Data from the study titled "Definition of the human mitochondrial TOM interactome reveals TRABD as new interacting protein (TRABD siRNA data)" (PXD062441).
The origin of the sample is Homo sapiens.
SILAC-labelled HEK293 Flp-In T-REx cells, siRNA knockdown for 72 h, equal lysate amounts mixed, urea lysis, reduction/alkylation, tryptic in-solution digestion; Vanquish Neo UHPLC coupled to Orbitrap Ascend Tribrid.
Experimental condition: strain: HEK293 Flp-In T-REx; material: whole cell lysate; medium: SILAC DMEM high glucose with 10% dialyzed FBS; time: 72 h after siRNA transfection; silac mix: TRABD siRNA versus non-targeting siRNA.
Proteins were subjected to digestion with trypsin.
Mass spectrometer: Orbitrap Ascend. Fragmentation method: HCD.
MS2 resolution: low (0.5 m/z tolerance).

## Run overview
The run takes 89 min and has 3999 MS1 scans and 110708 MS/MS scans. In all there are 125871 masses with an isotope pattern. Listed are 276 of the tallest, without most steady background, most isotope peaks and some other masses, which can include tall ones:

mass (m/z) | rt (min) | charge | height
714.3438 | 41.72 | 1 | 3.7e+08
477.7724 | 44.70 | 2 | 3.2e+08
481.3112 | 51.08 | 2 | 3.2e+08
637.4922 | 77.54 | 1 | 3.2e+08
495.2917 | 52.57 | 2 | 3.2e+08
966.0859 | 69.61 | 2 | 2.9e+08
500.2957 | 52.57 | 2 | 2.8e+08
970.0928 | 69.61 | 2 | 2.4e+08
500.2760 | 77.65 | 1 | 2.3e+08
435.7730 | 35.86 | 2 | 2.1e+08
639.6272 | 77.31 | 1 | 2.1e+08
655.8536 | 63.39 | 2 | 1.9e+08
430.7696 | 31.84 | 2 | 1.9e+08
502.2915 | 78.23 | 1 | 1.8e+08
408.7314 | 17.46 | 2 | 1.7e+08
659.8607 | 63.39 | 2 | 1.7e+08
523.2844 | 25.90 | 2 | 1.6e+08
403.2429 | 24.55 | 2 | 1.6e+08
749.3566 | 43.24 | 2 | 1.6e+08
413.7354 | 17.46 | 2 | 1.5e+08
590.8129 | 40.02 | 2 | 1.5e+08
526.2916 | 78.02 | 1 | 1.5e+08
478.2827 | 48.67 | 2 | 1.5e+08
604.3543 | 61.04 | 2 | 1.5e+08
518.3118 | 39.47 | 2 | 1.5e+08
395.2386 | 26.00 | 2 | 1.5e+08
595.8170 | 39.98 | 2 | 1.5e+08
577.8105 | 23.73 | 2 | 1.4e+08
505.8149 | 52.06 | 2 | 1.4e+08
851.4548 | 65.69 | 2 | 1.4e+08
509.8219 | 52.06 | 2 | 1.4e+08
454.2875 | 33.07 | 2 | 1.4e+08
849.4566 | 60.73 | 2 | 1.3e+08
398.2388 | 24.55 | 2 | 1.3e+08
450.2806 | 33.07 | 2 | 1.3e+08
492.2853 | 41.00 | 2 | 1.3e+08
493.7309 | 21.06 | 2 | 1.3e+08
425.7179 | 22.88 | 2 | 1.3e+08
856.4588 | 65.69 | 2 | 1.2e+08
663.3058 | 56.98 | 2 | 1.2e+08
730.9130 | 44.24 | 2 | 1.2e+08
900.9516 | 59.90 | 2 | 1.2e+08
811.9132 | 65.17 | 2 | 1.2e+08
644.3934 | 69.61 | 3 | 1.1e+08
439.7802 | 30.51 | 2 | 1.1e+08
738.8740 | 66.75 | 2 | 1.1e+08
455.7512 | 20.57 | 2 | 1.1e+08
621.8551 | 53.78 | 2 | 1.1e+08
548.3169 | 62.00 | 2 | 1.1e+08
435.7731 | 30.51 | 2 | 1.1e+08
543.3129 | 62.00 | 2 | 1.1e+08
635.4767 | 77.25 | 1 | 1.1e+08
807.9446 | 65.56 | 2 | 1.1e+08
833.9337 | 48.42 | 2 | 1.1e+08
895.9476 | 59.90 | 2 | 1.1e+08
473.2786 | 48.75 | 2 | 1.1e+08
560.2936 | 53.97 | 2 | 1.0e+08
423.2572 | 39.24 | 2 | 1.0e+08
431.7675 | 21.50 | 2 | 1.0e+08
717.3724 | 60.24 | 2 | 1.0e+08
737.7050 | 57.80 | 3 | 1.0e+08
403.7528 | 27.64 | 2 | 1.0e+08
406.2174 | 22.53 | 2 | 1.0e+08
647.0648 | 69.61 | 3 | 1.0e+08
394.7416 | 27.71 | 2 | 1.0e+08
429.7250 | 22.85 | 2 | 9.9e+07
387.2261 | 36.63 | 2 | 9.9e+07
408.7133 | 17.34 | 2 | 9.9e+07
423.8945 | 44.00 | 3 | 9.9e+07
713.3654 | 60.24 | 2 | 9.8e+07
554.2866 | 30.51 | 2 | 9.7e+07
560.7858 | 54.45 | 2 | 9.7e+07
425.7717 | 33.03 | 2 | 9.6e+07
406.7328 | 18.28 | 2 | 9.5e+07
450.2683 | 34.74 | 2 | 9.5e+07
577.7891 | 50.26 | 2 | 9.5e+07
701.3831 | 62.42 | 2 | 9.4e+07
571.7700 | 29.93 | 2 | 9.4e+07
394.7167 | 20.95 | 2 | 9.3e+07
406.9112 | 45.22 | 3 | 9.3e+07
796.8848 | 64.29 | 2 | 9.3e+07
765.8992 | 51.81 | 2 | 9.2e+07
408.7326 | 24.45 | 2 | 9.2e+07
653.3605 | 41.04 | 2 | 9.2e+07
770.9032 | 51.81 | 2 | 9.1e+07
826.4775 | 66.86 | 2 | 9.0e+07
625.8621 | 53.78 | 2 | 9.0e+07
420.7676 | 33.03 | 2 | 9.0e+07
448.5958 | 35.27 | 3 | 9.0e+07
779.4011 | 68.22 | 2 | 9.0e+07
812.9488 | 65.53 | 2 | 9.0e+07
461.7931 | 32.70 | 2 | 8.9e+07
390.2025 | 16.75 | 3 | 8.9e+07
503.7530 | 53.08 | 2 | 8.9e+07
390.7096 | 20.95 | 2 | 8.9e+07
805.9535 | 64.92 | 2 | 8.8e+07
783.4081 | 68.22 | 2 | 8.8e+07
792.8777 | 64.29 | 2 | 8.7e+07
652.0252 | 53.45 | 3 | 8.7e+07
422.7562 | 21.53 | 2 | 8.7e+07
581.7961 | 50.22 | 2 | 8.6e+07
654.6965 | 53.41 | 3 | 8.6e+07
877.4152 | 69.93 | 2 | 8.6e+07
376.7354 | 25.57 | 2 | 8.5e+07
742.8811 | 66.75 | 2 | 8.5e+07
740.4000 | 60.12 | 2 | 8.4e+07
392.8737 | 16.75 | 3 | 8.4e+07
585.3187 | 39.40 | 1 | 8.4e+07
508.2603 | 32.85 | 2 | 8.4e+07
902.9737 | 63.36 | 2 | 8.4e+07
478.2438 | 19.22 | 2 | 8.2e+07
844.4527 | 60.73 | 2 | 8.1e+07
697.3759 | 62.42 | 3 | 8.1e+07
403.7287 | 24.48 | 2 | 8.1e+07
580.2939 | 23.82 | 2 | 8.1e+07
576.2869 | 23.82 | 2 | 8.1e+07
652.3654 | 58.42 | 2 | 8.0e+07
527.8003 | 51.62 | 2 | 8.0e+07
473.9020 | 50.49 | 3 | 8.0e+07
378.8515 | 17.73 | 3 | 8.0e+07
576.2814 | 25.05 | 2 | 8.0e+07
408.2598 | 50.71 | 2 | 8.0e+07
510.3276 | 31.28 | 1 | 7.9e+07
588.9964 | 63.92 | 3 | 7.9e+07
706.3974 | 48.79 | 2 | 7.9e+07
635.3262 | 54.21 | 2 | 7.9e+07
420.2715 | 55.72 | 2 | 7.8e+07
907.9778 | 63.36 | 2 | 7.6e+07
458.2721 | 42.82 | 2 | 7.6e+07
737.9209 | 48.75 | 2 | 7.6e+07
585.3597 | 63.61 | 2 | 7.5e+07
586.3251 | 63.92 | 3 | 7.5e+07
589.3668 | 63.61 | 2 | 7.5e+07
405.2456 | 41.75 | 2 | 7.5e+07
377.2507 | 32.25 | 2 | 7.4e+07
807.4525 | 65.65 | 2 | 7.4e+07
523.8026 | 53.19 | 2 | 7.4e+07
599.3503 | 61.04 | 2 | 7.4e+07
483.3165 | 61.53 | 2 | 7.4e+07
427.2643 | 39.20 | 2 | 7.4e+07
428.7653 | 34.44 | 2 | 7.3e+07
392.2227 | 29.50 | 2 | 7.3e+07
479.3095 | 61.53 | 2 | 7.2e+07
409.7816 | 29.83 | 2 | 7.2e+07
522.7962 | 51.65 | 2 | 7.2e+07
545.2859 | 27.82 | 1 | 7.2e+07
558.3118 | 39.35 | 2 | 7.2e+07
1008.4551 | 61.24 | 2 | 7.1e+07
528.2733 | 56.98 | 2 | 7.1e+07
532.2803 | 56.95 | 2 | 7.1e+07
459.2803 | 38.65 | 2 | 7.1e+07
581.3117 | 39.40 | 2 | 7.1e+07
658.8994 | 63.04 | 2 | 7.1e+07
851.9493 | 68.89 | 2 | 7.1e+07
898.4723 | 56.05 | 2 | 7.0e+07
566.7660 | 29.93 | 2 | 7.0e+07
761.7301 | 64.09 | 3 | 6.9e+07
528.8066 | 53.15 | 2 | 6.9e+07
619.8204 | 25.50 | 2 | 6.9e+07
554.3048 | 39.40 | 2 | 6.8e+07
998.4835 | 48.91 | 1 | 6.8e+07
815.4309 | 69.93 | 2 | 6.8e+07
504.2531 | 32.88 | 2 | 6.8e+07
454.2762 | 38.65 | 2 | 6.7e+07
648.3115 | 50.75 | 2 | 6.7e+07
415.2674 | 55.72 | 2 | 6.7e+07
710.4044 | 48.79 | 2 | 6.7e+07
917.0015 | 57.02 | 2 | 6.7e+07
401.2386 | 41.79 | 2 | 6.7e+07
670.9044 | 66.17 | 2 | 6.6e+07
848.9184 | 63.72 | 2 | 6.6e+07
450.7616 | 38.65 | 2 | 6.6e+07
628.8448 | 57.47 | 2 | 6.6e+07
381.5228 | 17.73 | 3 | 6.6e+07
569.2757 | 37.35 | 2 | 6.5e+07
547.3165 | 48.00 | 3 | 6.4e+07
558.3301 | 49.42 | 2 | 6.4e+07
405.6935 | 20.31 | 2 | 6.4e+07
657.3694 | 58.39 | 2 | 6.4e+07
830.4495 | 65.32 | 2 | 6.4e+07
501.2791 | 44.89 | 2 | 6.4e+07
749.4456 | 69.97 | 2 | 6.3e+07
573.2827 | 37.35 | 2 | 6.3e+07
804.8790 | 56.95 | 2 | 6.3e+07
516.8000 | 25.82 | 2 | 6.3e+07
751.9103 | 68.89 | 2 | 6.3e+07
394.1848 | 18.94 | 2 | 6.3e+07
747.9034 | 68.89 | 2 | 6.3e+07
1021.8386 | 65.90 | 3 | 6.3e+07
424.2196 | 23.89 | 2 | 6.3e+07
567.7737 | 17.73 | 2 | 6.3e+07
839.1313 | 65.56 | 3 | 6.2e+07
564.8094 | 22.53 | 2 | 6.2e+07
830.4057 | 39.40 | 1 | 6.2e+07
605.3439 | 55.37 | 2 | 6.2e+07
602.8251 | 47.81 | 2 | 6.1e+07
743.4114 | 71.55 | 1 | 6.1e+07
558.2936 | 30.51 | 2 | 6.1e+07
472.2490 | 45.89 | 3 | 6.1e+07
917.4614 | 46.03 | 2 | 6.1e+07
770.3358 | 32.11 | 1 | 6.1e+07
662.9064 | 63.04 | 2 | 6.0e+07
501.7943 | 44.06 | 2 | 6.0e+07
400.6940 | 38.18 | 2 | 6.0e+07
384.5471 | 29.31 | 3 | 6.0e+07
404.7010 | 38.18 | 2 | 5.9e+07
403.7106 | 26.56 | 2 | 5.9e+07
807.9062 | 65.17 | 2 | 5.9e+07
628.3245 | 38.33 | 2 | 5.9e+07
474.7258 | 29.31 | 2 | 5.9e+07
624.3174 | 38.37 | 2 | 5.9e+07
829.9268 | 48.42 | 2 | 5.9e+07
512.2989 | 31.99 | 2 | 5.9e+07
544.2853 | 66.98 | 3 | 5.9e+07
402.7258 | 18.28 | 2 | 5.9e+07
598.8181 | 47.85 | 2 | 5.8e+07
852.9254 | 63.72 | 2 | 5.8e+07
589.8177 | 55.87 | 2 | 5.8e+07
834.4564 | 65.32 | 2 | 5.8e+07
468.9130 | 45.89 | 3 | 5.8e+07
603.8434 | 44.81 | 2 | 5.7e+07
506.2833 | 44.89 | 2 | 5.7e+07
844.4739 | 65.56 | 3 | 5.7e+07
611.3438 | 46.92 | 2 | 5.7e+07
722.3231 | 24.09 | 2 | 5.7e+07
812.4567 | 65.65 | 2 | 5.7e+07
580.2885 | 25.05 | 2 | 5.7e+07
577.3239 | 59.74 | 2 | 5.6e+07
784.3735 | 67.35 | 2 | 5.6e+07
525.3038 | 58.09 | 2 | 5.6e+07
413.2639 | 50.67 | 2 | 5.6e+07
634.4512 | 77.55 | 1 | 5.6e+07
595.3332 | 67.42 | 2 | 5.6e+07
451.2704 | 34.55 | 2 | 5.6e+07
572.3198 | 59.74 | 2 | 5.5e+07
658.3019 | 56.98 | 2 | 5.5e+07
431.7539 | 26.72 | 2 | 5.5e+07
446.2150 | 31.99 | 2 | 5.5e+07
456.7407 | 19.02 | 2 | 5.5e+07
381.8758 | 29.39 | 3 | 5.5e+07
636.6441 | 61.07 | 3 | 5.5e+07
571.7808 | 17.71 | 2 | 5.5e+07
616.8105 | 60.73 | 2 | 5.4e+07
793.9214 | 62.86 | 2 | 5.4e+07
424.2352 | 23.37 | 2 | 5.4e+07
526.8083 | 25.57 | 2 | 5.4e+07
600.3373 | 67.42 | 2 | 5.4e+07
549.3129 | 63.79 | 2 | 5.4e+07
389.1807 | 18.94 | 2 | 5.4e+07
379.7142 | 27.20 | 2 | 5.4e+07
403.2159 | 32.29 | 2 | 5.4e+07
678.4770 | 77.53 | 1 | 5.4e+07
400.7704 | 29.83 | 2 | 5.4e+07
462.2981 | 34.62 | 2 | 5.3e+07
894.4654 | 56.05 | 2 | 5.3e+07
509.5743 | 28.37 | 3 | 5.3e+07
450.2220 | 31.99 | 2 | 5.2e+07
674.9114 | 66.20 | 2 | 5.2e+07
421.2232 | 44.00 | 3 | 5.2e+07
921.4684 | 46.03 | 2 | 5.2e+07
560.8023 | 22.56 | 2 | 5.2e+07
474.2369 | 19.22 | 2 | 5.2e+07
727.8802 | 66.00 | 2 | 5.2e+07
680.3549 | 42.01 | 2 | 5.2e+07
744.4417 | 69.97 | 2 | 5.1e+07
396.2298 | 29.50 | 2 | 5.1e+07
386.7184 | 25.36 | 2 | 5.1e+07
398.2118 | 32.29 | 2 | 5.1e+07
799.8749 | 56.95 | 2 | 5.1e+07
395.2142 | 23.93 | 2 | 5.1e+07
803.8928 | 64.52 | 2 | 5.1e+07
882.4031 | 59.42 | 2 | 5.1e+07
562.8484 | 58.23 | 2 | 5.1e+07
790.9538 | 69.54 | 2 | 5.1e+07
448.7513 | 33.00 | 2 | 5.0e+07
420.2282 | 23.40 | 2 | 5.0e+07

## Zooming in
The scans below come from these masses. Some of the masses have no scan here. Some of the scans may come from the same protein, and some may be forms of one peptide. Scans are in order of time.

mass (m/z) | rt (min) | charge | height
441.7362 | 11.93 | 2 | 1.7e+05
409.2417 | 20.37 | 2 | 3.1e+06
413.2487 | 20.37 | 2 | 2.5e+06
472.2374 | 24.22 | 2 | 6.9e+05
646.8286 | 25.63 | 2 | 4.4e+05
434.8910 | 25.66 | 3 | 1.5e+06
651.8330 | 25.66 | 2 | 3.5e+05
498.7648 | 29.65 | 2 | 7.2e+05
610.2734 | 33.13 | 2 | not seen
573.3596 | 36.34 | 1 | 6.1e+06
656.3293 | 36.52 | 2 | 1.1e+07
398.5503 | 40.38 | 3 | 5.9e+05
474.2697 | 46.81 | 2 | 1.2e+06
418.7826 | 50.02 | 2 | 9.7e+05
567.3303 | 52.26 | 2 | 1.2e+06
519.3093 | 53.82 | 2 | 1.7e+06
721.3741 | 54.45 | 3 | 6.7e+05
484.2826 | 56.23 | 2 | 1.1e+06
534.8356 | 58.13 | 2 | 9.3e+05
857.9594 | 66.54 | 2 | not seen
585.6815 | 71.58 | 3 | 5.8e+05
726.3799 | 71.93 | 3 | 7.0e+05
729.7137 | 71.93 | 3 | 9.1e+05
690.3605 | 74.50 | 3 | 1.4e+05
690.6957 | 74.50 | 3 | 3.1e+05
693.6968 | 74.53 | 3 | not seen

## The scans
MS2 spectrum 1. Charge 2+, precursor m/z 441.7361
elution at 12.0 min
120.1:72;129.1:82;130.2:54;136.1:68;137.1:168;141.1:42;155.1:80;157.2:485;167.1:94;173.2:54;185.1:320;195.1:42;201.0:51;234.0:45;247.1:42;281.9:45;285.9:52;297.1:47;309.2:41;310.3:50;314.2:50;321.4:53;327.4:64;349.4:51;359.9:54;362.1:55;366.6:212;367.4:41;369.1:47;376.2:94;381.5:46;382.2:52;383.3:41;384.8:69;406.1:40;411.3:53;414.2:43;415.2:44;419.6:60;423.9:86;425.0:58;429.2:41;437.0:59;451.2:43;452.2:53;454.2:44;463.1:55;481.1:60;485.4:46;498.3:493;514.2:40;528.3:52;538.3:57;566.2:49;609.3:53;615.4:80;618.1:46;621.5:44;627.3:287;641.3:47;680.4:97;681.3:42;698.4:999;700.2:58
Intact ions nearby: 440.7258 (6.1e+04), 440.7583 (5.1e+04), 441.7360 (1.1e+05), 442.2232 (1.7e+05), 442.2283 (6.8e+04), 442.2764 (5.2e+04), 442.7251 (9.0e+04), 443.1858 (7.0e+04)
Identified fragments: y4 at 498.3 | y5 +E at 627.3 | y6 +A at 698.4 | y5-H2O at 609.3 | a2 at 157.2 | b2-H2O or y1-H2O at 167.1 | y1 or b2 at 185.1 | b7-H2O or y6-H2O at 680.4
Ranking: {"ALAEGQQR(+10.01)": "99%"}
Source protein: Enhancer of mRNA-decapping protein 4 (EDC4, Q6P2E9)

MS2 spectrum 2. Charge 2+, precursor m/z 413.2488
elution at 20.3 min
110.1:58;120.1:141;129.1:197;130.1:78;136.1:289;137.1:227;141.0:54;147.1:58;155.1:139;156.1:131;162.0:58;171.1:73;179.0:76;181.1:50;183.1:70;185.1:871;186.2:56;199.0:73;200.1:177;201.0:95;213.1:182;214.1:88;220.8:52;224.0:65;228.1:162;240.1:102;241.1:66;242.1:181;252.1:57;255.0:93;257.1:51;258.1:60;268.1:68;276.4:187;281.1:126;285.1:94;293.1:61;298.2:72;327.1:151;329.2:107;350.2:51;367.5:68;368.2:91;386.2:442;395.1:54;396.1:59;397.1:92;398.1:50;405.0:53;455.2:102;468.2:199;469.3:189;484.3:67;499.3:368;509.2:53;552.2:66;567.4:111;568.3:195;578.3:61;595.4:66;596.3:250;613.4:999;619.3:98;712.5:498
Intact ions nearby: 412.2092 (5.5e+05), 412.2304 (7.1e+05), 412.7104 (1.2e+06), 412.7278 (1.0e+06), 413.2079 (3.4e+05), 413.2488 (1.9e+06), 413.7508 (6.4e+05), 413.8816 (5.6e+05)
Identified fragments: y1 +K(+8.01) at 155.1 | y2 +S at 242.1 | y3 +S at 329.2 | y4 +G at 386.2 | y5 +L at 499.3 | y6 +N at 613.4 | y7 +V at 712.5 | b2 +IV at 213.1 | b3 +N at 327.1 | y2-H2O at 224.0 | y4-H2O at 368.2 | y6-H2O at 595.4 | y6-NH3 at 596.3 | b6-NH3 at 567.4 | a2 at 185.1
Ranking: {"IVNLGSSK(+8.01)": "99%"}
Source protein: PHD finger-like domain-containing protein 5A (PHF5A, Q7RTV0)

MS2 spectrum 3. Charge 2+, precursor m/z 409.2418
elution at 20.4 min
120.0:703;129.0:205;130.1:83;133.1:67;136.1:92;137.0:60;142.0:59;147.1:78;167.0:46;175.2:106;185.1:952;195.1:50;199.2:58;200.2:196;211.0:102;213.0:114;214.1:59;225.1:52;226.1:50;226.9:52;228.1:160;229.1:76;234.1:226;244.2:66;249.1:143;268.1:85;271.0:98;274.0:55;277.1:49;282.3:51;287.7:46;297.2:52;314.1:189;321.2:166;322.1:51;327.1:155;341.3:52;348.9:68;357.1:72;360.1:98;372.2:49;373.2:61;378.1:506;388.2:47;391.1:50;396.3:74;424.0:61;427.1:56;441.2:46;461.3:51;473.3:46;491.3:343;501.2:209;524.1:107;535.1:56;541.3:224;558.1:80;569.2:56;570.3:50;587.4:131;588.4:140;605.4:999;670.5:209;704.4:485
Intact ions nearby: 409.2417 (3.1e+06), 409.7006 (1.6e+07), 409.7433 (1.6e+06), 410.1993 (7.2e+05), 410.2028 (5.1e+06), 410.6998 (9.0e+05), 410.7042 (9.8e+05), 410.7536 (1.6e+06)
Against scan 2, this peptide measures about 8.01 Da lighter. Recurring here: that scan's b2 and b3. Moved by the same mass: that scan's y1 to 147.1, y2 to 234.1, y3 to 321.2, y4 to 378.1, y5 to 491.3.
Identified fragments: y1 +K at 147.1 | y2 +S at 234.1 | y3 +S at 321.2 | y4 +G at 378.1 | y5 +L at 491.3 | y6 +N at 605.4 | y7 +V at 704.4 | b2 +IV at 213.0 | b3 +N at 327.1 | y1-H2O at 129.0 | y4-H2O at 360.1 | y5-H2O at 473.3 | b2-H2O at 195.1 | a2 at 185.1
Ranking: {"IVNLGSSK": "99%"}
Source protein: PHD finger-like domain-containing protein 5A (PHF5A, Q7RTV0)

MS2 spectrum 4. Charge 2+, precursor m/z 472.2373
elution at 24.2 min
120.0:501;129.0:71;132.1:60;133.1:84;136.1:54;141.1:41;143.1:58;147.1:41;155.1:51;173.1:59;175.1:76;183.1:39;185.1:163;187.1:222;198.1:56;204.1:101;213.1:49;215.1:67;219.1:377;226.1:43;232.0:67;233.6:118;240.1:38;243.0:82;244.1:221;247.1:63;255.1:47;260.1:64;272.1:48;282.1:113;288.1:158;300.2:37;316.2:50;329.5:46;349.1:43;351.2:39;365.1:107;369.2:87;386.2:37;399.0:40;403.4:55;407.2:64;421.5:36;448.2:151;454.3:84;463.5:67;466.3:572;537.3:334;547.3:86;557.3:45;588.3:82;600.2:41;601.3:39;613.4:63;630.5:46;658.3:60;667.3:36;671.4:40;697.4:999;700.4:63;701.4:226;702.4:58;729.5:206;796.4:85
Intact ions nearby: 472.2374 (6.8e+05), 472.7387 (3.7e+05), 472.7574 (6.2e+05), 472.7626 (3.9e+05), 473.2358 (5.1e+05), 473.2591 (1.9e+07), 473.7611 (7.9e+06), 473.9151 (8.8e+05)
Identified fragments: y1 +R(+10.01) at 185.1 | y2 +S at 272.1 | y3 +P at 369.2 | y4 +P at 466.3 | y4^2+ at 233.6 | y5 +A at 537.3 | y6 +C(+57.02) at 697.4 | y7 +V at 796.4 | b2 +FV at 247.1 | b3 +C(+57.02) at 407.2 | y3-H2O at 351.2 | y4-H2O at 448.2 | b5-H2O at 557.3 | a2 at 219.1 | a5 at 547.3
Ranking: {"FVC(+57.02)APPSR(+10.01)": "99%"}
Source protein: Nuclear pore membrane glycoprotein 210 (NUP210, Q8TEM1)

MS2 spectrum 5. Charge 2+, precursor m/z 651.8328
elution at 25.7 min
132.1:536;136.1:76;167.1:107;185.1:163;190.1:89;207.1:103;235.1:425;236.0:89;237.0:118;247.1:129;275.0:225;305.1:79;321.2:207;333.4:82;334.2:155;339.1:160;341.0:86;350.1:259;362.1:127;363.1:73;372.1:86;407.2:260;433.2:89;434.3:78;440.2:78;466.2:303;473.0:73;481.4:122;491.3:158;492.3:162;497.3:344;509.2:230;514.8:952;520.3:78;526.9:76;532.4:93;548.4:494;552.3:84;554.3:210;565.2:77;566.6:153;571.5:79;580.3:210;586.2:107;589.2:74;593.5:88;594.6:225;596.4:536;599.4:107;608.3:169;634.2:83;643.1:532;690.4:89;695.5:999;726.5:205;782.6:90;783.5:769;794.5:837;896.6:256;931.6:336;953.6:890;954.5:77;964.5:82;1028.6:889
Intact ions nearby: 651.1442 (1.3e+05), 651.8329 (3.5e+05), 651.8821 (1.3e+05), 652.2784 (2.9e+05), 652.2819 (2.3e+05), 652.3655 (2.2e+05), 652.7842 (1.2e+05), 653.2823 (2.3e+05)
Identified fragments: y1 +R(+10.01) at 185.1 | y3 +PG at 339.1 | y4 +T at 440.2 | y5 +G at 497.3 | y6 +V at 596.4 | y7 +V at 695.5 | y8 +V at 794.5 | y9 +H at 931.6 | y9^2+ at 466.2 | y10 +P at 1028.6 | y10^2+ at 514.8 | b2 +NC(+57.02) at 275.0 | b3 +P at 372.1 | b4 +H at 509.2 | b5 +V at 608.3 | b9 at 964.5 | y1-H2O at 167.1 | y3-H2O at 321.2 | b4-H2O at 491.3 | b4-NH3 at 492.3 | b6-NH3 at 690.4 | a2 at 247.1 | a5 at 580.3 | precursor-H2O^2+ at 643.1
Ranking: {"NC(+57.02)PHVVVGTPGR(+10.01)": "99%"}
Source protein: ATP-dependent RNA helicase DDX39A (DDX39A, O00148)

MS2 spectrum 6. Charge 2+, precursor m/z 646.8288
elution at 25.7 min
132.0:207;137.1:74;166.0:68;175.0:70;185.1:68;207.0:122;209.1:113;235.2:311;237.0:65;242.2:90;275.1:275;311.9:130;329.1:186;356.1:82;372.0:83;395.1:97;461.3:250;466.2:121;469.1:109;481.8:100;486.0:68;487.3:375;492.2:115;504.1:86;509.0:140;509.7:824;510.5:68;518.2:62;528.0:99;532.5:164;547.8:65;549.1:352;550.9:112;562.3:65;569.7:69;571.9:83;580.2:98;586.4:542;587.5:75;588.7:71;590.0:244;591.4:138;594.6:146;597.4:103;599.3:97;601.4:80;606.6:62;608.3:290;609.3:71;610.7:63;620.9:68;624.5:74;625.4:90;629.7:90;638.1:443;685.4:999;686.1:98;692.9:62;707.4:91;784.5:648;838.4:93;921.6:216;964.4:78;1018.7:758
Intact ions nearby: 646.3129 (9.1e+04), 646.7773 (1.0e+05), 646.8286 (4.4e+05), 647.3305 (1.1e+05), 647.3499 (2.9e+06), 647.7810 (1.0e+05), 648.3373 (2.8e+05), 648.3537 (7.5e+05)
Against scan 5, this peptide measures about 10.01 Da lighter. Recurring here: that scan's b2, b3, b4, b5 and b9. Shifted by that mass: that scan's y1 to 175.0, y3 to 329.1, y5 to 487.3, y6 to 586.4, y7 to 685.4.
Identified fragments: y1 +R at 175.0 | y3 +PG at 329.1 | y5 +GT at 487.3 | y6 +V at 586.4 | y7 +V at 685.4 | y8 +V at 784.5 | y9 +H at 921.6 | y9^2+ at 461.3 | y10 +P at 1018.7 | y10^2+ at 509.7 | y11^2+ +C(+57.02) at 590.0 | b2 +NC(+57.02) at 275.1 | b3 +P at 372.0 | b4 +H at 509.0 | b5 +V at 608.3 | b6 +V at 707.4 | b9 +VGT at 964.4 | b4-NH3 at 492.2 | b5-NH3 at 591.4 | a5 at 580.2 | precursor-H2O^2+ at 638.1 | y6 iso1 at 587.5 | b5 iso1 at 609.3
Ranking: {"NC(+57.02)PHVVVGTPGR": "99%"}
Source protein: ATP-dependent RNA helicase DDX39A (DDX39A, O00148)

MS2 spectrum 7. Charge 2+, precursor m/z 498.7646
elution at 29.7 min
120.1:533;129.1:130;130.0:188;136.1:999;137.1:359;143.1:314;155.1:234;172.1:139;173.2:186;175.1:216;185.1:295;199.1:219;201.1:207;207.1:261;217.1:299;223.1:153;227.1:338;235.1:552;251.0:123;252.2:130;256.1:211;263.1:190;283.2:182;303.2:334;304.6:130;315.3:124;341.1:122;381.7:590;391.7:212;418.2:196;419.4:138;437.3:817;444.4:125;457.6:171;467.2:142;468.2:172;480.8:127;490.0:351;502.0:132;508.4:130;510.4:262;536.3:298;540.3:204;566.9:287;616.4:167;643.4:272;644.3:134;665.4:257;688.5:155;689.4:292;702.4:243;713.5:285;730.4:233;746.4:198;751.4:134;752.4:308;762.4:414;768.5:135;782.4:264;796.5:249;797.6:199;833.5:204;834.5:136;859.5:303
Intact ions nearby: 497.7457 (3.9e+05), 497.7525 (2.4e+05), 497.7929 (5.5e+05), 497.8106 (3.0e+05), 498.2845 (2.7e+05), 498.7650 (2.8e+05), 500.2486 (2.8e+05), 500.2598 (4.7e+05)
Identified fragments: y1 +K(+8.01) at 155.1 | y2 +Q at 283.2 | y4 +PG at 437.3 | y5 +V at 536.3 | y6 +E at 665.4 | y7 +P at 762.4 | y7^2+ at 381.7 | b2 +FS at 235.1 | b2-H2O at 217.1 | a2 at 207.1 | precursor-H2O^2+ at 490.0
Ranking: {"FSPEVPGQK(+8.01)": "99%"}
Source protein: Microtubule-associated protein 1B (MAP1B, P46821)

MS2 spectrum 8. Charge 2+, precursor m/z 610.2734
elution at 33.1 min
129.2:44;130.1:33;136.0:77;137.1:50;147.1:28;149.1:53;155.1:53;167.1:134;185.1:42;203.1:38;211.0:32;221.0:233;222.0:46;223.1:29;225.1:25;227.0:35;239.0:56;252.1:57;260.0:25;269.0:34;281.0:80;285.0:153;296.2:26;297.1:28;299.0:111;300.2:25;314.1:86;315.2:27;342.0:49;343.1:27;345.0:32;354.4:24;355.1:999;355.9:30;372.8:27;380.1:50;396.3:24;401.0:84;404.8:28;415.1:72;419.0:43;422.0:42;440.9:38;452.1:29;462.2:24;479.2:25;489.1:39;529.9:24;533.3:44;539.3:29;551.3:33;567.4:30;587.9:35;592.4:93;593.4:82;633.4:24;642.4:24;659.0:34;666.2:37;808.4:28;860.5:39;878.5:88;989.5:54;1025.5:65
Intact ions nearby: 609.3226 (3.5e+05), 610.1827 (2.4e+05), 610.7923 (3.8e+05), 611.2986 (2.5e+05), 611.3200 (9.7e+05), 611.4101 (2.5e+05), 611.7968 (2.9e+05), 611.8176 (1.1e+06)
Identified fragments: y1 +K at 147.1 | y4 +EC(+57.02)D at 551.3 | y5 +D at 666.2 | y7 +VL at 878.5 | y8 +F at 1025.5 | y1-H2O at 129.2 | y4-H2O at 533.3 | y7-H2O at 860.5 | a1 at 167.1 | a2 at 314.1
Ranking: {"(+57.02)-HFVLDEC(+57.02)DK": "35%", "H(+57.02)FVLDEC(+57.02)DK": "5%"}
Source protein: ATP-dependent RNA helicase DDX39A (DDX39A, O00148), if the peptide is right

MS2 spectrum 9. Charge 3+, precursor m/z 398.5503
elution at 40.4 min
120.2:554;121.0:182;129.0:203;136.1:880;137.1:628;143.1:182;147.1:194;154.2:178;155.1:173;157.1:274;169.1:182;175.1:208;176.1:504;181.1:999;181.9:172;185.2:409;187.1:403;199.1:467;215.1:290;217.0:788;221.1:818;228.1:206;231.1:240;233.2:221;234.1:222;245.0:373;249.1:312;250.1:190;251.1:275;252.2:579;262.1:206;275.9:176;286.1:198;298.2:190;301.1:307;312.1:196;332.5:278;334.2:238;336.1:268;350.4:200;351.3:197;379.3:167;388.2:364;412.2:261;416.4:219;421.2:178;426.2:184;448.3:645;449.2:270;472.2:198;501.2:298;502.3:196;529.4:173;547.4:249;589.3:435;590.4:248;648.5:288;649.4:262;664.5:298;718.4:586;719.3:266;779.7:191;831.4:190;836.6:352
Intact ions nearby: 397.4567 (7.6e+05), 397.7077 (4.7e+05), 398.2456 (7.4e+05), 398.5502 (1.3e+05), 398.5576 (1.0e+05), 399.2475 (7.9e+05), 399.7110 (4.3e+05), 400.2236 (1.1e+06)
Identified fragments: y2 +PK(+8.01) at 252.2 | y3 +K(+8.01) at 388.2 | y4 +L at 501.2 | y5 +Y at 664.5 | y7 +GD at 836.6 | b2 +DE at 245.0 | y2-H2O at 234.1 | a2 at 217.0 | Y immonium at 136.1
Ranking: {"DELGDYLK(+8.01)PK(+8.01)": "99%"}
Source protein: Large ribosomal subunit protein mL46 (MRPL46, Q9H2W6)

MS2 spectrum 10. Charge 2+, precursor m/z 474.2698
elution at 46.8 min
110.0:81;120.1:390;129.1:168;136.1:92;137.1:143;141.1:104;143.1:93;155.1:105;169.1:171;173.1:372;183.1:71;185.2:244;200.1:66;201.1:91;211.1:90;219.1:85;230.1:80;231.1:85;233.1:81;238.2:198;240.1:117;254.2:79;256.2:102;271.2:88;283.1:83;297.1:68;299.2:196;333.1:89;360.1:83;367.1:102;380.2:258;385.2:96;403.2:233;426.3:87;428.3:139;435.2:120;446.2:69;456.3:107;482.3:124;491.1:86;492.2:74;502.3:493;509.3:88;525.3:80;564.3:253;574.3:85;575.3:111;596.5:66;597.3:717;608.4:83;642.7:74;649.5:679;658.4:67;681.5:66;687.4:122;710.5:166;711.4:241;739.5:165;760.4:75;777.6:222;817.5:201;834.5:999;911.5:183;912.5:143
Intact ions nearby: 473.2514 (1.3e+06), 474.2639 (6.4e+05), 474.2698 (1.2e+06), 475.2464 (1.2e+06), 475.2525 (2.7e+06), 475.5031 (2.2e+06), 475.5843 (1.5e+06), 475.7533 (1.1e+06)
Identified fragments: y1 +R(+10.01) at 185.2 | y2 +A at 256.2 | y3 +F at 403.2 | y4 +V at 502.3 | y5 +F at 649.5 | y6 +Q at 777.6 | y7 +G at 834.5 | b3 +IGQ at 299.2 | b4 +F at 446.2 | y2-H2O at 238.2 | y3-H2O at 385.2 | y6-NH3 at 760.4 | y7-NH3 at 817.5 | b4-H2O at 428.3 | a2 at 143.1 | a3 at 271.2 | F immonium at 120.1
Ranking: {"IGQFVFAR(+10.01)": "99%"}
Source protein: L-aminoadipate-semialdehyde dehydrogenase-phosphopantetheinyl transferase (AASDHPPT, Q9NRN7)

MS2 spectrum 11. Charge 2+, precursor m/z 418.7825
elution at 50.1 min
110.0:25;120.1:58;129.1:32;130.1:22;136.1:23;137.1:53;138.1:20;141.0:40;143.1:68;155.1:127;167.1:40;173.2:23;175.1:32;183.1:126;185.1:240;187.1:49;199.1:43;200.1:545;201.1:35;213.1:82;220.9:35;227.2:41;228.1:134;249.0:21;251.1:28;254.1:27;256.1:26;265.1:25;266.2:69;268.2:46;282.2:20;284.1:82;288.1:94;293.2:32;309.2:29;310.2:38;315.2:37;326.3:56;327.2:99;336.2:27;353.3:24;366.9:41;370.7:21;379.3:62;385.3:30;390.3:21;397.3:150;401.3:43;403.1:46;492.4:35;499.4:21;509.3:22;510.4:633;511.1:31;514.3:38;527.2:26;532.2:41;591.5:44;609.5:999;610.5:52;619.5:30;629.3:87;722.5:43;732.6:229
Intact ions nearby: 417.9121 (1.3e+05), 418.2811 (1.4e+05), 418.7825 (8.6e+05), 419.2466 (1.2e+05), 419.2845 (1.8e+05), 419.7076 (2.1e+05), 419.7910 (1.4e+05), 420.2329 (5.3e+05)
Identified fragments: y1 +R(+10.01) at 185.1 | y2 +V at 284.1 | y3 +L at 397.3 | y4 +L at 510.4 | y5 +V at 609.5 | y6 +L at 722.5 | b2 +NL at 228.1 | b3 +V at 327.2 | y1-H2O at 167.1 | y2-H2O at 266.2 | b3-H2O at 309.2 | b3-NH3 at 310.2 | a2 at 200.1 | y5 iso1 at 610.5
Ranking: {"NLVLLVR(+10.01)": "99%"}
Source protein: Large ribosomal subunit protein mL46 (MRPL46, Q9H2W6)

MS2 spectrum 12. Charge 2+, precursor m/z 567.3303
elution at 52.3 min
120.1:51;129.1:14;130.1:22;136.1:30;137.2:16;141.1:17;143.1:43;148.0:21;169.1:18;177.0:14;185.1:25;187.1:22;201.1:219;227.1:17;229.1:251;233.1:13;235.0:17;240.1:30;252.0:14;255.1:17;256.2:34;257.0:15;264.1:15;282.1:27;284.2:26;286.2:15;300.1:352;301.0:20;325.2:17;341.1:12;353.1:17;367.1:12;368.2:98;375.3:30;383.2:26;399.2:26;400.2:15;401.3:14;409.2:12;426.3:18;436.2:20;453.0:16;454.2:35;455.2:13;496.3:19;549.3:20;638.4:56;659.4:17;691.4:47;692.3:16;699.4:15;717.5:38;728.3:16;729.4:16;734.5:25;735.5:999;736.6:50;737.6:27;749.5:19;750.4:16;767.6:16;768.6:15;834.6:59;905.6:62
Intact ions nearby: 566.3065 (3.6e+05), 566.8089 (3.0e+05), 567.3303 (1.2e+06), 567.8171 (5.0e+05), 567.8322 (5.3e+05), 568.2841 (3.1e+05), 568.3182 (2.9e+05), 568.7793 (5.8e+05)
Identified fragments: y1 +R(+10.01) at 185.1 | y3 +TP at 383.2 | y5^2+ +AL at 284.2 | y7 +PA at 735.5 | y7^2+ at 368.2 | y9 +AV at 905.6 | b2 +DL at 229.1 | b3 +A at 300.1 | b4 +V at 399.2 | y7-H2O at 717.5 | a2 at 201.1 | y7 iso1 at 736.6
Ranking: {"DLAVPAALTPR(+10.01)": "99%"}
Source protein: Nuclear pore membrane glycoprotein 210 (NUP210, Q8TEM1)

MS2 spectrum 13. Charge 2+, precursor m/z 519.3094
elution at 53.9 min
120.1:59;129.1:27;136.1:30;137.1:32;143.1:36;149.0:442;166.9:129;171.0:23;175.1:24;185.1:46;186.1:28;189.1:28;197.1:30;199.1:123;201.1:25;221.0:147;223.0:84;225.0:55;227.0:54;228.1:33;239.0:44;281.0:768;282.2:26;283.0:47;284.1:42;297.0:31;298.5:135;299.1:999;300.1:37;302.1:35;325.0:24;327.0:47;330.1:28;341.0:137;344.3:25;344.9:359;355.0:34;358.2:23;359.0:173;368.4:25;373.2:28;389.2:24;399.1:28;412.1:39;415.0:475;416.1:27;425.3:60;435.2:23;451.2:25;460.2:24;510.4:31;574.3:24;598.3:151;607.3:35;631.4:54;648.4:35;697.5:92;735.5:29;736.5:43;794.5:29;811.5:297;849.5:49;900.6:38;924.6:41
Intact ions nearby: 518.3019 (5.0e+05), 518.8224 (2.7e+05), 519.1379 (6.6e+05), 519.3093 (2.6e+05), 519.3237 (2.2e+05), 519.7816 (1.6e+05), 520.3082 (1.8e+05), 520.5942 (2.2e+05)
Identified fragments: y1 +R(+10.01) at 185.1 | y3 +QV at 412.1 | y4 +W at 598.3 | y5 +V at 697.5 | y6 +N at 811.5 | y7 +L at 924.6 | b2 +LL at 227.0 | b3 +N at 341.0 | y1-H2O at 166.9 | b6-H2O at 736.5 | a2 at 199.1
Ranking: {"LLNVWQVR(+10.01)": "90%"}
Source protein: WD repeat-containing protein 43 (WDR43, Q15061)

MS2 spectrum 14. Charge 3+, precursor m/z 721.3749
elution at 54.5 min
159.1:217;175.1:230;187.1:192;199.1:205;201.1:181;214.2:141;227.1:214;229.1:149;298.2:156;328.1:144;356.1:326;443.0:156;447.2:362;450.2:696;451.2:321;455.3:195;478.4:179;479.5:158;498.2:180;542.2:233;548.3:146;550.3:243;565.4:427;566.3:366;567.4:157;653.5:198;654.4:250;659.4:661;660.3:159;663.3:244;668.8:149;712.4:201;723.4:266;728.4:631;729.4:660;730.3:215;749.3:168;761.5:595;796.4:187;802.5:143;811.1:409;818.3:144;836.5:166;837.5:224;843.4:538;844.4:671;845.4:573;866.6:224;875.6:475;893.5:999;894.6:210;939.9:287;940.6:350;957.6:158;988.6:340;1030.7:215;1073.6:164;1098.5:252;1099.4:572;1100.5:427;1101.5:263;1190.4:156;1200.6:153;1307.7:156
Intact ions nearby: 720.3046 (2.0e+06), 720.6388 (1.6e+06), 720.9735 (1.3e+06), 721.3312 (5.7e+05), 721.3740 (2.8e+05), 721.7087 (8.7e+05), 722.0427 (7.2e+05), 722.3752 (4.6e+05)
Identified fragments: y2 +LR(+10.01) at 298.2 | y3^2+ +E at 214.2 | y4 +A at 498.2 | y7 +GIQ at 796.4 | y8 +P at 893.5 | y8^2+ at 447.2 | y9 +H at 1030.7 | y11 +YN at 1307.7 | y11^2+ at 654.4 | y13^2+ +TI at 761.5 | y14^2+ +V at 811.1 | y15^2+ +E at 875.6 | y16^2+ +E at 939.9 | y17^2+ +P at 988.6 | y17^3+ at 659.4 | b2 +VS at 187.1 | b5 +PEE at 542.2 | b13^2+ at 712.4 | y15-H2O^2+ at 866.6 | b8-H2O at 837.5 | a2 at 159.1 | y8 iso1 at 894.6
Ranking: {"VSPEEVTIYNHPGIQAELR(+10.01)": "99%"}
Source protein: Nuclear pore membrane glycoprotein 210 (NUP210, Q8TEM1)

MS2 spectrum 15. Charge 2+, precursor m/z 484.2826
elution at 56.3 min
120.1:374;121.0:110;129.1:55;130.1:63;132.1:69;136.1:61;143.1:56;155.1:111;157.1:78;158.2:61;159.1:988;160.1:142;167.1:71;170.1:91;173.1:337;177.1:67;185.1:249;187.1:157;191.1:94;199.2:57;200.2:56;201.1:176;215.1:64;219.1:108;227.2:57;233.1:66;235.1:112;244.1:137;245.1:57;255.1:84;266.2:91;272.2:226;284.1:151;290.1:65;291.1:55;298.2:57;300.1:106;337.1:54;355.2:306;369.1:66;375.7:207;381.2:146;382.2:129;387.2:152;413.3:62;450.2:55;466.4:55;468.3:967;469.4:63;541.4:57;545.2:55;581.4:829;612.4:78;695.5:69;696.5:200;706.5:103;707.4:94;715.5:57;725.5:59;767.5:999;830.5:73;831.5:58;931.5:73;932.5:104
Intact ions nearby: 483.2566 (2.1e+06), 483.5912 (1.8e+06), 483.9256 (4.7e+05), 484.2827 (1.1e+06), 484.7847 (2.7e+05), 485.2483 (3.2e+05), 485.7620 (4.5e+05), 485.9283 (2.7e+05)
Identified fragments: y1 +R(+10.01) at 185.1 | y2 +V at 284.1 | y3 +A at 355.2 | y4 +L at 468.3 | y5 +L at 581.4 | y6 +W at 767.5 | b2 +AE at 201.1 | b3 +W at 387.2 | y1-H2O at 167.1 | y2-H2O at 266.2 | y3-H2O at 337.1 | b3-H2O at 369.1 | a2 at 173.1 | W immonium at 159.1 | y4 iso1 at 469.4
Ranking: {"AEWLLAVR(+10.01)": "99%"}
Source protein: L-aminoadipate-semialdehyde dehydrogenase-phosphopantetheinyl transferase (AASDHPPT, Q9NRN7)

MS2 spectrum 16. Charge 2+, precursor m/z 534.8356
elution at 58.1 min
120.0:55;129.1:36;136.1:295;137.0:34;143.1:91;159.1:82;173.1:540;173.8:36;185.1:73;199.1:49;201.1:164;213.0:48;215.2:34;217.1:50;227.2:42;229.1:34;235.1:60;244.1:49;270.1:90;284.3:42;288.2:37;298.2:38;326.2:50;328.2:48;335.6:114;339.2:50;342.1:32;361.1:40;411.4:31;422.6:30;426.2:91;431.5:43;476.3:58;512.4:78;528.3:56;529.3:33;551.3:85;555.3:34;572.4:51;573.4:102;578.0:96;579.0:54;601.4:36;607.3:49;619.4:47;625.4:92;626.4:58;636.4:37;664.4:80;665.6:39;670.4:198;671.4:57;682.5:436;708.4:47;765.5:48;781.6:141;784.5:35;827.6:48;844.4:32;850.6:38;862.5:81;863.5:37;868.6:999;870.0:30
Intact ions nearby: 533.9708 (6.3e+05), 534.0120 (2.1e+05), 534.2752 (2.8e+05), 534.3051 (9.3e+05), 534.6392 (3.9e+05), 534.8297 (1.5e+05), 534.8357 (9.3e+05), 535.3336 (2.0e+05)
Identified fragments: y1 +R(+10.01) at 185.1 | y2 +L at 298.2 | y3 +L at 411.4 | y4 +T at 512.4 | y5 +L at 625.4 | y6 +G at 682.5 | y7 +V at 781.6 | y8 +S at 868.6 | b2 +TV at 201.1 | b3 +S at 288.2 | y6-H2O at 664.4 | y8-H2O at 850.6 | b3-H2O at 270.1 | b5-H2O at 426.2 | a2 at 173.1
Ranking: {"TVSVGLTLLR(+10.01)": "99%"}
Source protein: Nuclear pore membrane glycoprotein 210 (NUP210, Q8TEM1)

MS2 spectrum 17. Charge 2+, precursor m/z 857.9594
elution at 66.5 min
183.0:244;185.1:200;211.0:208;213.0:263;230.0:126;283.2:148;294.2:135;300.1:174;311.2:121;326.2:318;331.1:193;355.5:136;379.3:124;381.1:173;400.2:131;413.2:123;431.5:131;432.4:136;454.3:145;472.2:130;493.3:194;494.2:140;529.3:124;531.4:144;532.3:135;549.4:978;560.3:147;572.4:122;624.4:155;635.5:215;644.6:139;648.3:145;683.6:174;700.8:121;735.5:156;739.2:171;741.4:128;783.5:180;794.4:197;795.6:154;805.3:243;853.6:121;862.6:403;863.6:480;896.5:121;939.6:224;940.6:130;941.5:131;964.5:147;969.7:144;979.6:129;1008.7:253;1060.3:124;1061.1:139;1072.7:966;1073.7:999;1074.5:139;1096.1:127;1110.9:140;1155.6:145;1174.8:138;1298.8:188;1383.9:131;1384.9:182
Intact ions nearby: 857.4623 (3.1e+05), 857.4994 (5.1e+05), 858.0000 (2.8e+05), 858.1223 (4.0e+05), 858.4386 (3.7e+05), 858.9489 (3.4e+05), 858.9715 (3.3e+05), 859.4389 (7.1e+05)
Identified fragments: y3 +SLK(+8.01) at 355.5 | y5 +PP at 549.4 | y6 +V at 648.3 | y7 +S at 735.5 | y10 +SSV at 1008.7 | y11 +F at 1155.6 | y13 +DI at 1383.9 | b5 at 560.3 | b7 +FS at 794.4 | y5-H2O at 531.4 | b8-H2O at 863.6
Ranking: {"FSPDIFSSVSVPPSLK(+8.01)": "99%"}
Source protein: Enhancer of mRNA-decapping protein 4 (EDC4, Q6P2E9)

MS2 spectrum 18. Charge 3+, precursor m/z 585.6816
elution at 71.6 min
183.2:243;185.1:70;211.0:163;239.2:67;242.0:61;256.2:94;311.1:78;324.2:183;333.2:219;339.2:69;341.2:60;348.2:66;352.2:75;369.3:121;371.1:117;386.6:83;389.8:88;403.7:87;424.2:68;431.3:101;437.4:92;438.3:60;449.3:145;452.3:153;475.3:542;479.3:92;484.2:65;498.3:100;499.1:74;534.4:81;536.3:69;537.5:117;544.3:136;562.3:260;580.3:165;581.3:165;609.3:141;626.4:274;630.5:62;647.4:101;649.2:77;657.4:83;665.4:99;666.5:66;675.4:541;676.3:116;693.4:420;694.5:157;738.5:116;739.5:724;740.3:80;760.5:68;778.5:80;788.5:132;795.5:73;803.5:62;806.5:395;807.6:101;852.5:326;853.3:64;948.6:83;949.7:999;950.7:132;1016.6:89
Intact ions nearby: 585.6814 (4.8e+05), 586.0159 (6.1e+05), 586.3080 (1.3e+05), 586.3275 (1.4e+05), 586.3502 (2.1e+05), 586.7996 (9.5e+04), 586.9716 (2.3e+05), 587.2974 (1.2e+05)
Identified fragments: y2 +TK(+8.01) at 256.2 | y3 +L at 369.3 | y3^2+ at 185.1 | y4 +E at 498.3 | y5 +Q at 626.4 | y6 +L at 739.5 | y7 +L at 852.5 | y8 +P at 949.7 | y8^2+ at 475.3 | b4 at 479.3 | b5 +T at 580.3 | b6 +I at 693.4 | b7 +I at 806.5 | b7^2+ at 403.7 | b8^2+ +P at 452.3 | b9 +L at 1016.6 | y2-NH3 at 239.2 | y3-NH3 at 352.2 | y14-H2O^2+ at 803.5 | b2-H2O at 211.0 | b3-H2O at 324.2 | b5-H2O at 562.3 | b6-H2O at 675.4 | b7-H2O at 788.5 | a6 at 665.4 | b6-H2O iso1 at 676.3 | b6 iso1 at 694.5 | y6 iso1 at 740.3 | b7 iso1 at 807.6 | y8 iso1 at 950.7
Ranking: {"MPLHTIIPLLQELTK(+8.01)": "99%"}
Source protein: WD repeat-containing protein 43 (WDR43, Q15061)

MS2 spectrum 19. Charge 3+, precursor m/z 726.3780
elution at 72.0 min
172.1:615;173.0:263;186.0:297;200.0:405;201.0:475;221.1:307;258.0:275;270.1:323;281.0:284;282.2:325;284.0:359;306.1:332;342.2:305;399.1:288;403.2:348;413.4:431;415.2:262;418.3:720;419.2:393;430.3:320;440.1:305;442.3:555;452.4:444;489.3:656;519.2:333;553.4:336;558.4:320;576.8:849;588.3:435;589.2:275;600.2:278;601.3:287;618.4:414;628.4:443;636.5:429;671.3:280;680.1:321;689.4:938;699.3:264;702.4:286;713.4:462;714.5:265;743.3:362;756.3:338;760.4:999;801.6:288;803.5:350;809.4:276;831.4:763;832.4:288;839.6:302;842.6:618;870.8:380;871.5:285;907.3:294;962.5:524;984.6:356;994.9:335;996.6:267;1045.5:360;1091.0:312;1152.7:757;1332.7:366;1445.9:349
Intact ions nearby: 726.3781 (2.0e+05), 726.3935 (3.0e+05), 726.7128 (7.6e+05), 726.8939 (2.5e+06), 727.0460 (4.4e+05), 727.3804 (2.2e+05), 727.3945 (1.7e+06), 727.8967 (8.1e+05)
Identified fragments: y4 at 418.3 | y5 +A at 489.3 | y6 +V at 588.3 | y7 +T at 689.4 | y8 +A at 760.4 | y9 +A at 831.4 | y10 +M at 962.5 | b3 +GLV at 270.1 | b7 at 699.3 | y7-H2O at 671.3 | y12-H2O^2+ at 601.3 | b18-H2O^2+ at 871.5 | y9 iso1 at 832.4
Ranking: {"GLVSTLQSATEQMAATVAGSVR": "99%"}
Source protein: Enhancer of mRNA-decapping protein 4 (EDC4, Q6P2E9)

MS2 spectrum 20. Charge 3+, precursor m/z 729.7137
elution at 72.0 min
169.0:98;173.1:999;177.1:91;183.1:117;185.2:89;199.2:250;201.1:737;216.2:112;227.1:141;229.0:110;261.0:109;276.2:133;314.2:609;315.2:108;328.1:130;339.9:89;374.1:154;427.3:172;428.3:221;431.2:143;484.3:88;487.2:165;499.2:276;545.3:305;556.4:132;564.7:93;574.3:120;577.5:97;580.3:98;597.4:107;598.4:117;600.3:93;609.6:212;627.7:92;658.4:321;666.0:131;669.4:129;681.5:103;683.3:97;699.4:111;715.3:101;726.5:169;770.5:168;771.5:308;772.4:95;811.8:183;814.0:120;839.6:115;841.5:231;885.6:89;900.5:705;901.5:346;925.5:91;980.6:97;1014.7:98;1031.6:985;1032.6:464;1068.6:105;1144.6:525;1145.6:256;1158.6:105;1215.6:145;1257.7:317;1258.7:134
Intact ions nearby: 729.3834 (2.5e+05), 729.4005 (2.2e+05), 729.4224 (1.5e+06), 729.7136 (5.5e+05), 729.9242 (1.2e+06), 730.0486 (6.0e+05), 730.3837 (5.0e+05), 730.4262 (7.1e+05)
Compared with scan 19, the neutral mass is about 10.01 Da heavier. Shifted by that mass: scan 19's y4 to 428.3, y5 to 499.2, y6 to 598.4, y8 to 770.5, y9 to 841.5.
Identified fragments: y1 +R(+10.01) at 185.2 | y4 +GSV at 428.3 | y5 +A at 499.2 | y6 +V at 598.4 | y8 +AT at 770.5 | y9 +A at 841.5 | y13^2+ at 666.0 | b12 at 1215.6 | b9-H2O at 839.6 | b7-H2O or y7-H2O at 681.5 | y7 or b7 at 699.4
Ranking: {"GLVSTLQSATEQMAATVAGSVR(+10.01)": "90%"}
Source protein: Enhancer of mRNA-decapping protein 4 (EDC4, Q6P2E9)

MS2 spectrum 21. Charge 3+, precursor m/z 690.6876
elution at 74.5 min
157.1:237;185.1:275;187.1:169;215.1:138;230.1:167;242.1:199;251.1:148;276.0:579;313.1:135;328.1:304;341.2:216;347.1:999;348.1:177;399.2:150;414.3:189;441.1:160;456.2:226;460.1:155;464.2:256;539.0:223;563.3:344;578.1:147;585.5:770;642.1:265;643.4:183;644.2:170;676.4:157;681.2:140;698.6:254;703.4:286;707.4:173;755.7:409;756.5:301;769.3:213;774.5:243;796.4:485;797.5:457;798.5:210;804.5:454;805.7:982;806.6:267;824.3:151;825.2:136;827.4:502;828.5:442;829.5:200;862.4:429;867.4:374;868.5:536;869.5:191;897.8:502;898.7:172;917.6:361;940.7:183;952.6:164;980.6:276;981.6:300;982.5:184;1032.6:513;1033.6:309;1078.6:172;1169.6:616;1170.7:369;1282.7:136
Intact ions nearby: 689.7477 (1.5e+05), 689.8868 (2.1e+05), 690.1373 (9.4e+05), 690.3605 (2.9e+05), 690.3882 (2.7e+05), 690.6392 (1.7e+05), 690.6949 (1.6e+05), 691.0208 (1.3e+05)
Identified fragments: no assignments
Ranking: unidentified

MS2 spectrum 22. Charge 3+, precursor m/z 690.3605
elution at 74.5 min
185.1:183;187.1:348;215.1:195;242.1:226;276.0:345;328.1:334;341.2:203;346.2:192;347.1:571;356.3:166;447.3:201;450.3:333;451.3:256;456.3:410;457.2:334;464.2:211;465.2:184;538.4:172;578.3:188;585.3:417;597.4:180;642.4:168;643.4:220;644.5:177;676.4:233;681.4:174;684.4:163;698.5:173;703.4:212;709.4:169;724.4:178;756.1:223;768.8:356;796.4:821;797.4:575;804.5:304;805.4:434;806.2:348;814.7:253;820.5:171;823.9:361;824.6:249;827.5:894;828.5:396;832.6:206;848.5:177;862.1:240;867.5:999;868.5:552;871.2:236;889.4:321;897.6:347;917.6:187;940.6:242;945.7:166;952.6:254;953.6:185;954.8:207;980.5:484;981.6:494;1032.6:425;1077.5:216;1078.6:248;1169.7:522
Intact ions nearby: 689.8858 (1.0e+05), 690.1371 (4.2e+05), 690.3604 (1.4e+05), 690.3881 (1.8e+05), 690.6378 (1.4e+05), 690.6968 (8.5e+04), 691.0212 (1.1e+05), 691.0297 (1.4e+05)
Identified fragments: y4 at 464.2 | y6 +IV at 676.4 | y7 +Q at 804.5 | y8 +I at 917.6 | y9 +D at 1032.6 | y10 +H at 1169.7 | y10^2+ at 585.3 | y12^2+ +LI at 698.5 | y13^2+ +D at 756.1 | y14^2+ +V at 805.4 | y15^2+ +I at 862.1 | b3 +C(+57.02)DA at 347.1 | y4-NH3 at 447.3 | b2 or y2 at 276.0 | y16^2+ or b16^2+ at 897.6 | precursor-H2O^3+ at 684.4
Ranking: {"C(+57.02)DAIVDLIHDIQIVSTTR": "99%"}
Source protein: Nuclear pore membrane glycoprotein 210 (NUP210, Q8TEM1)

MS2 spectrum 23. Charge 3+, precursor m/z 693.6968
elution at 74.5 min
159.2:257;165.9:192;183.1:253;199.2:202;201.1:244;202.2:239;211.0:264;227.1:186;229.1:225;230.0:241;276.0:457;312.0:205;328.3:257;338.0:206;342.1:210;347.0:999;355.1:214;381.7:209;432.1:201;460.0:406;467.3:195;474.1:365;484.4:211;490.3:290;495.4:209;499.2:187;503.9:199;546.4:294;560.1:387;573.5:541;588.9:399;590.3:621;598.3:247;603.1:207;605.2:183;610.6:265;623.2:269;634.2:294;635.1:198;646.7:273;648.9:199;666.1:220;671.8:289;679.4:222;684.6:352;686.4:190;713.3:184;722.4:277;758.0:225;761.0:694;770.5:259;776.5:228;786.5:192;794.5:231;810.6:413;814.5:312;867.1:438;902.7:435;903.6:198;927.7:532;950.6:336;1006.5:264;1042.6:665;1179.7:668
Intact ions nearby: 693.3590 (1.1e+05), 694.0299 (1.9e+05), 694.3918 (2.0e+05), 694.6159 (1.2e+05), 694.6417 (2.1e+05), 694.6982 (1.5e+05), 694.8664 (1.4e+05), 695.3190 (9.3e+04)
Compared with scan 22, this peptide measures about 10.01 Da heavier. Recurring here: scan 22's b3. Moved by the same mass: that scan's y4 to 474.1, y6 to 686.4, y7 to 814.5, y8 to 927.7, y9 to 1042.6.
Identified fragments: y4 at 474.1 | y5 +V at 573.5 | y6 +I at 686.4 | y7 +Q at 814.5 | y8 +I at 927.7 | y9 +D at 1042.6 | y10 +H at 1179.7 | y10^2+ at 590.3 | y13^2+ +DLI at 761.0 | y14^2+ +V at 810.6 | y15^2+ +I at 867.1 | y16^2+ +A at 902.7 | b2 +C(+57.02)D at 276.0 | b3 +A at 347.0 | b4 +I at 460.0 | b14-H2O^2+ at 794.5
Ranking: {"C(+57.02)DAIVDLIHDIQIVSTTR(+10.01)": "99%"}
Source protein: Nuclear pore membrane glycoprotein 210 (NUP210, Q8TEM1)

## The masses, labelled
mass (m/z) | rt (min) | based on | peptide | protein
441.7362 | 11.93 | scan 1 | ALAEGQQR(+10.01) | EDC4
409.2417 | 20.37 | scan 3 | IVNLGSSK | PHF5A
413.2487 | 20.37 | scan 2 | IVNLGSSK(+8.01) | PHF5A
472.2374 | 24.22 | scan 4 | FVC(+57.02)APPSR(+10.01) | NUP210
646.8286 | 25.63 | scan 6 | NC(+57.02)PHVVVGTPGR | DDX39A
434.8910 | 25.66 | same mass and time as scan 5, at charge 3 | NC(+57.02)PHVVVGTPGR(+10.01) | DDX39A
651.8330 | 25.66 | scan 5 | NC(+57.02)PHVVVGTPGR(+10.01) | DDX39A
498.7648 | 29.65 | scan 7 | FSPEVPGQK(+8.01) | MAP1B
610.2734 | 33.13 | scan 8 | (+57.02)-HFVLDEC(+57.02)DK (only a guess) | DDX39A, if the peptide is right
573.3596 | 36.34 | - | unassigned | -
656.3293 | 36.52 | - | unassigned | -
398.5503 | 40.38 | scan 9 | DELGDYLK(+8.01)PK(+8.01) | MRPL46
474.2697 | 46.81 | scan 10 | IGQFVFAR(+10.01) | AASDHPPT
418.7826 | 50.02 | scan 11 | NLVLLVR(+10.01) | MRPL46
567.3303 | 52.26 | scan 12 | DLAVPAALTPR(+10.01) | NUP210
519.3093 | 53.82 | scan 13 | LLNVWQVR(+10.01) | WDR43
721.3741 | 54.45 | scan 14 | VSPEEVTIYNHPGIQAELR(+10.01) | NUP210
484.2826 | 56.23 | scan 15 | AEWLLAVR(+10.01) | AASDHPPT
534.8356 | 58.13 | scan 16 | TVSVGLTLLR(+10.01) | NUP210
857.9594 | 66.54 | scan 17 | FSPDIFSSVSVPPSLK(+8.01) | EDC4
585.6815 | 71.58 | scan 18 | MPLHTIIPLLQELTK(+8.01) | WDR43
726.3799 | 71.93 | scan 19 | GLVSTLQSATEQMAATVAGSVR | EDC4
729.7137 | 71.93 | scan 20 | GLVSTLQSATEQMAATVAGSVR(+10.01) | EDC4
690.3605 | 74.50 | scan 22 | C(+57.02)DAIVDLIHDIQIVSTTR | NUP210
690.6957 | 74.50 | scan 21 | unassigned | -
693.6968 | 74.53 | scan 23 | C(+57.02)DAIVDLIHDIQIVSTTR(+10.01) | NUP210

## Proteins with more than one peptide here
- Scans 1, 17, 19 and 20: 3 peptides of Enhancer of mRNA-decapping protein 4 (EDC4, Q6P2E9). These scans cover residues 396-411, 1008-1015 and 1176-1197 of its 1401 residues.
- Scans 4, 12, 14, 16, 22 and 23: 5 peptides of Nuclear pore membrane glycoprotein 210 (NUP210, Q8TEM1). These scans cover residues 109-126, 744-751, 897-915, 1448-1457 and 1836-1846 of its 1887 residues.
- Scans 9 and 11: 2 peptides of Large ribosomal subunit protein mL46 (MRPL46, Q9H2W6). These scans cover residues 156-162 and 258-267 of its 279 residues.
- Scans 10 and 15: 2 peptides of L-aminoadipate-semialdehyde dehydrogenase-phosphopantetheinyl transferase (AASDHPPT, Q9NRN7). These scans cover residues 31-38 and 48-55 of its 309 residues.
- Scans 13 and 18: 2 peptides of WD repeat-containing protein 43 (WDR43, Q15061). These scans cover residues 245-252 and 497-511 of its 677 residues.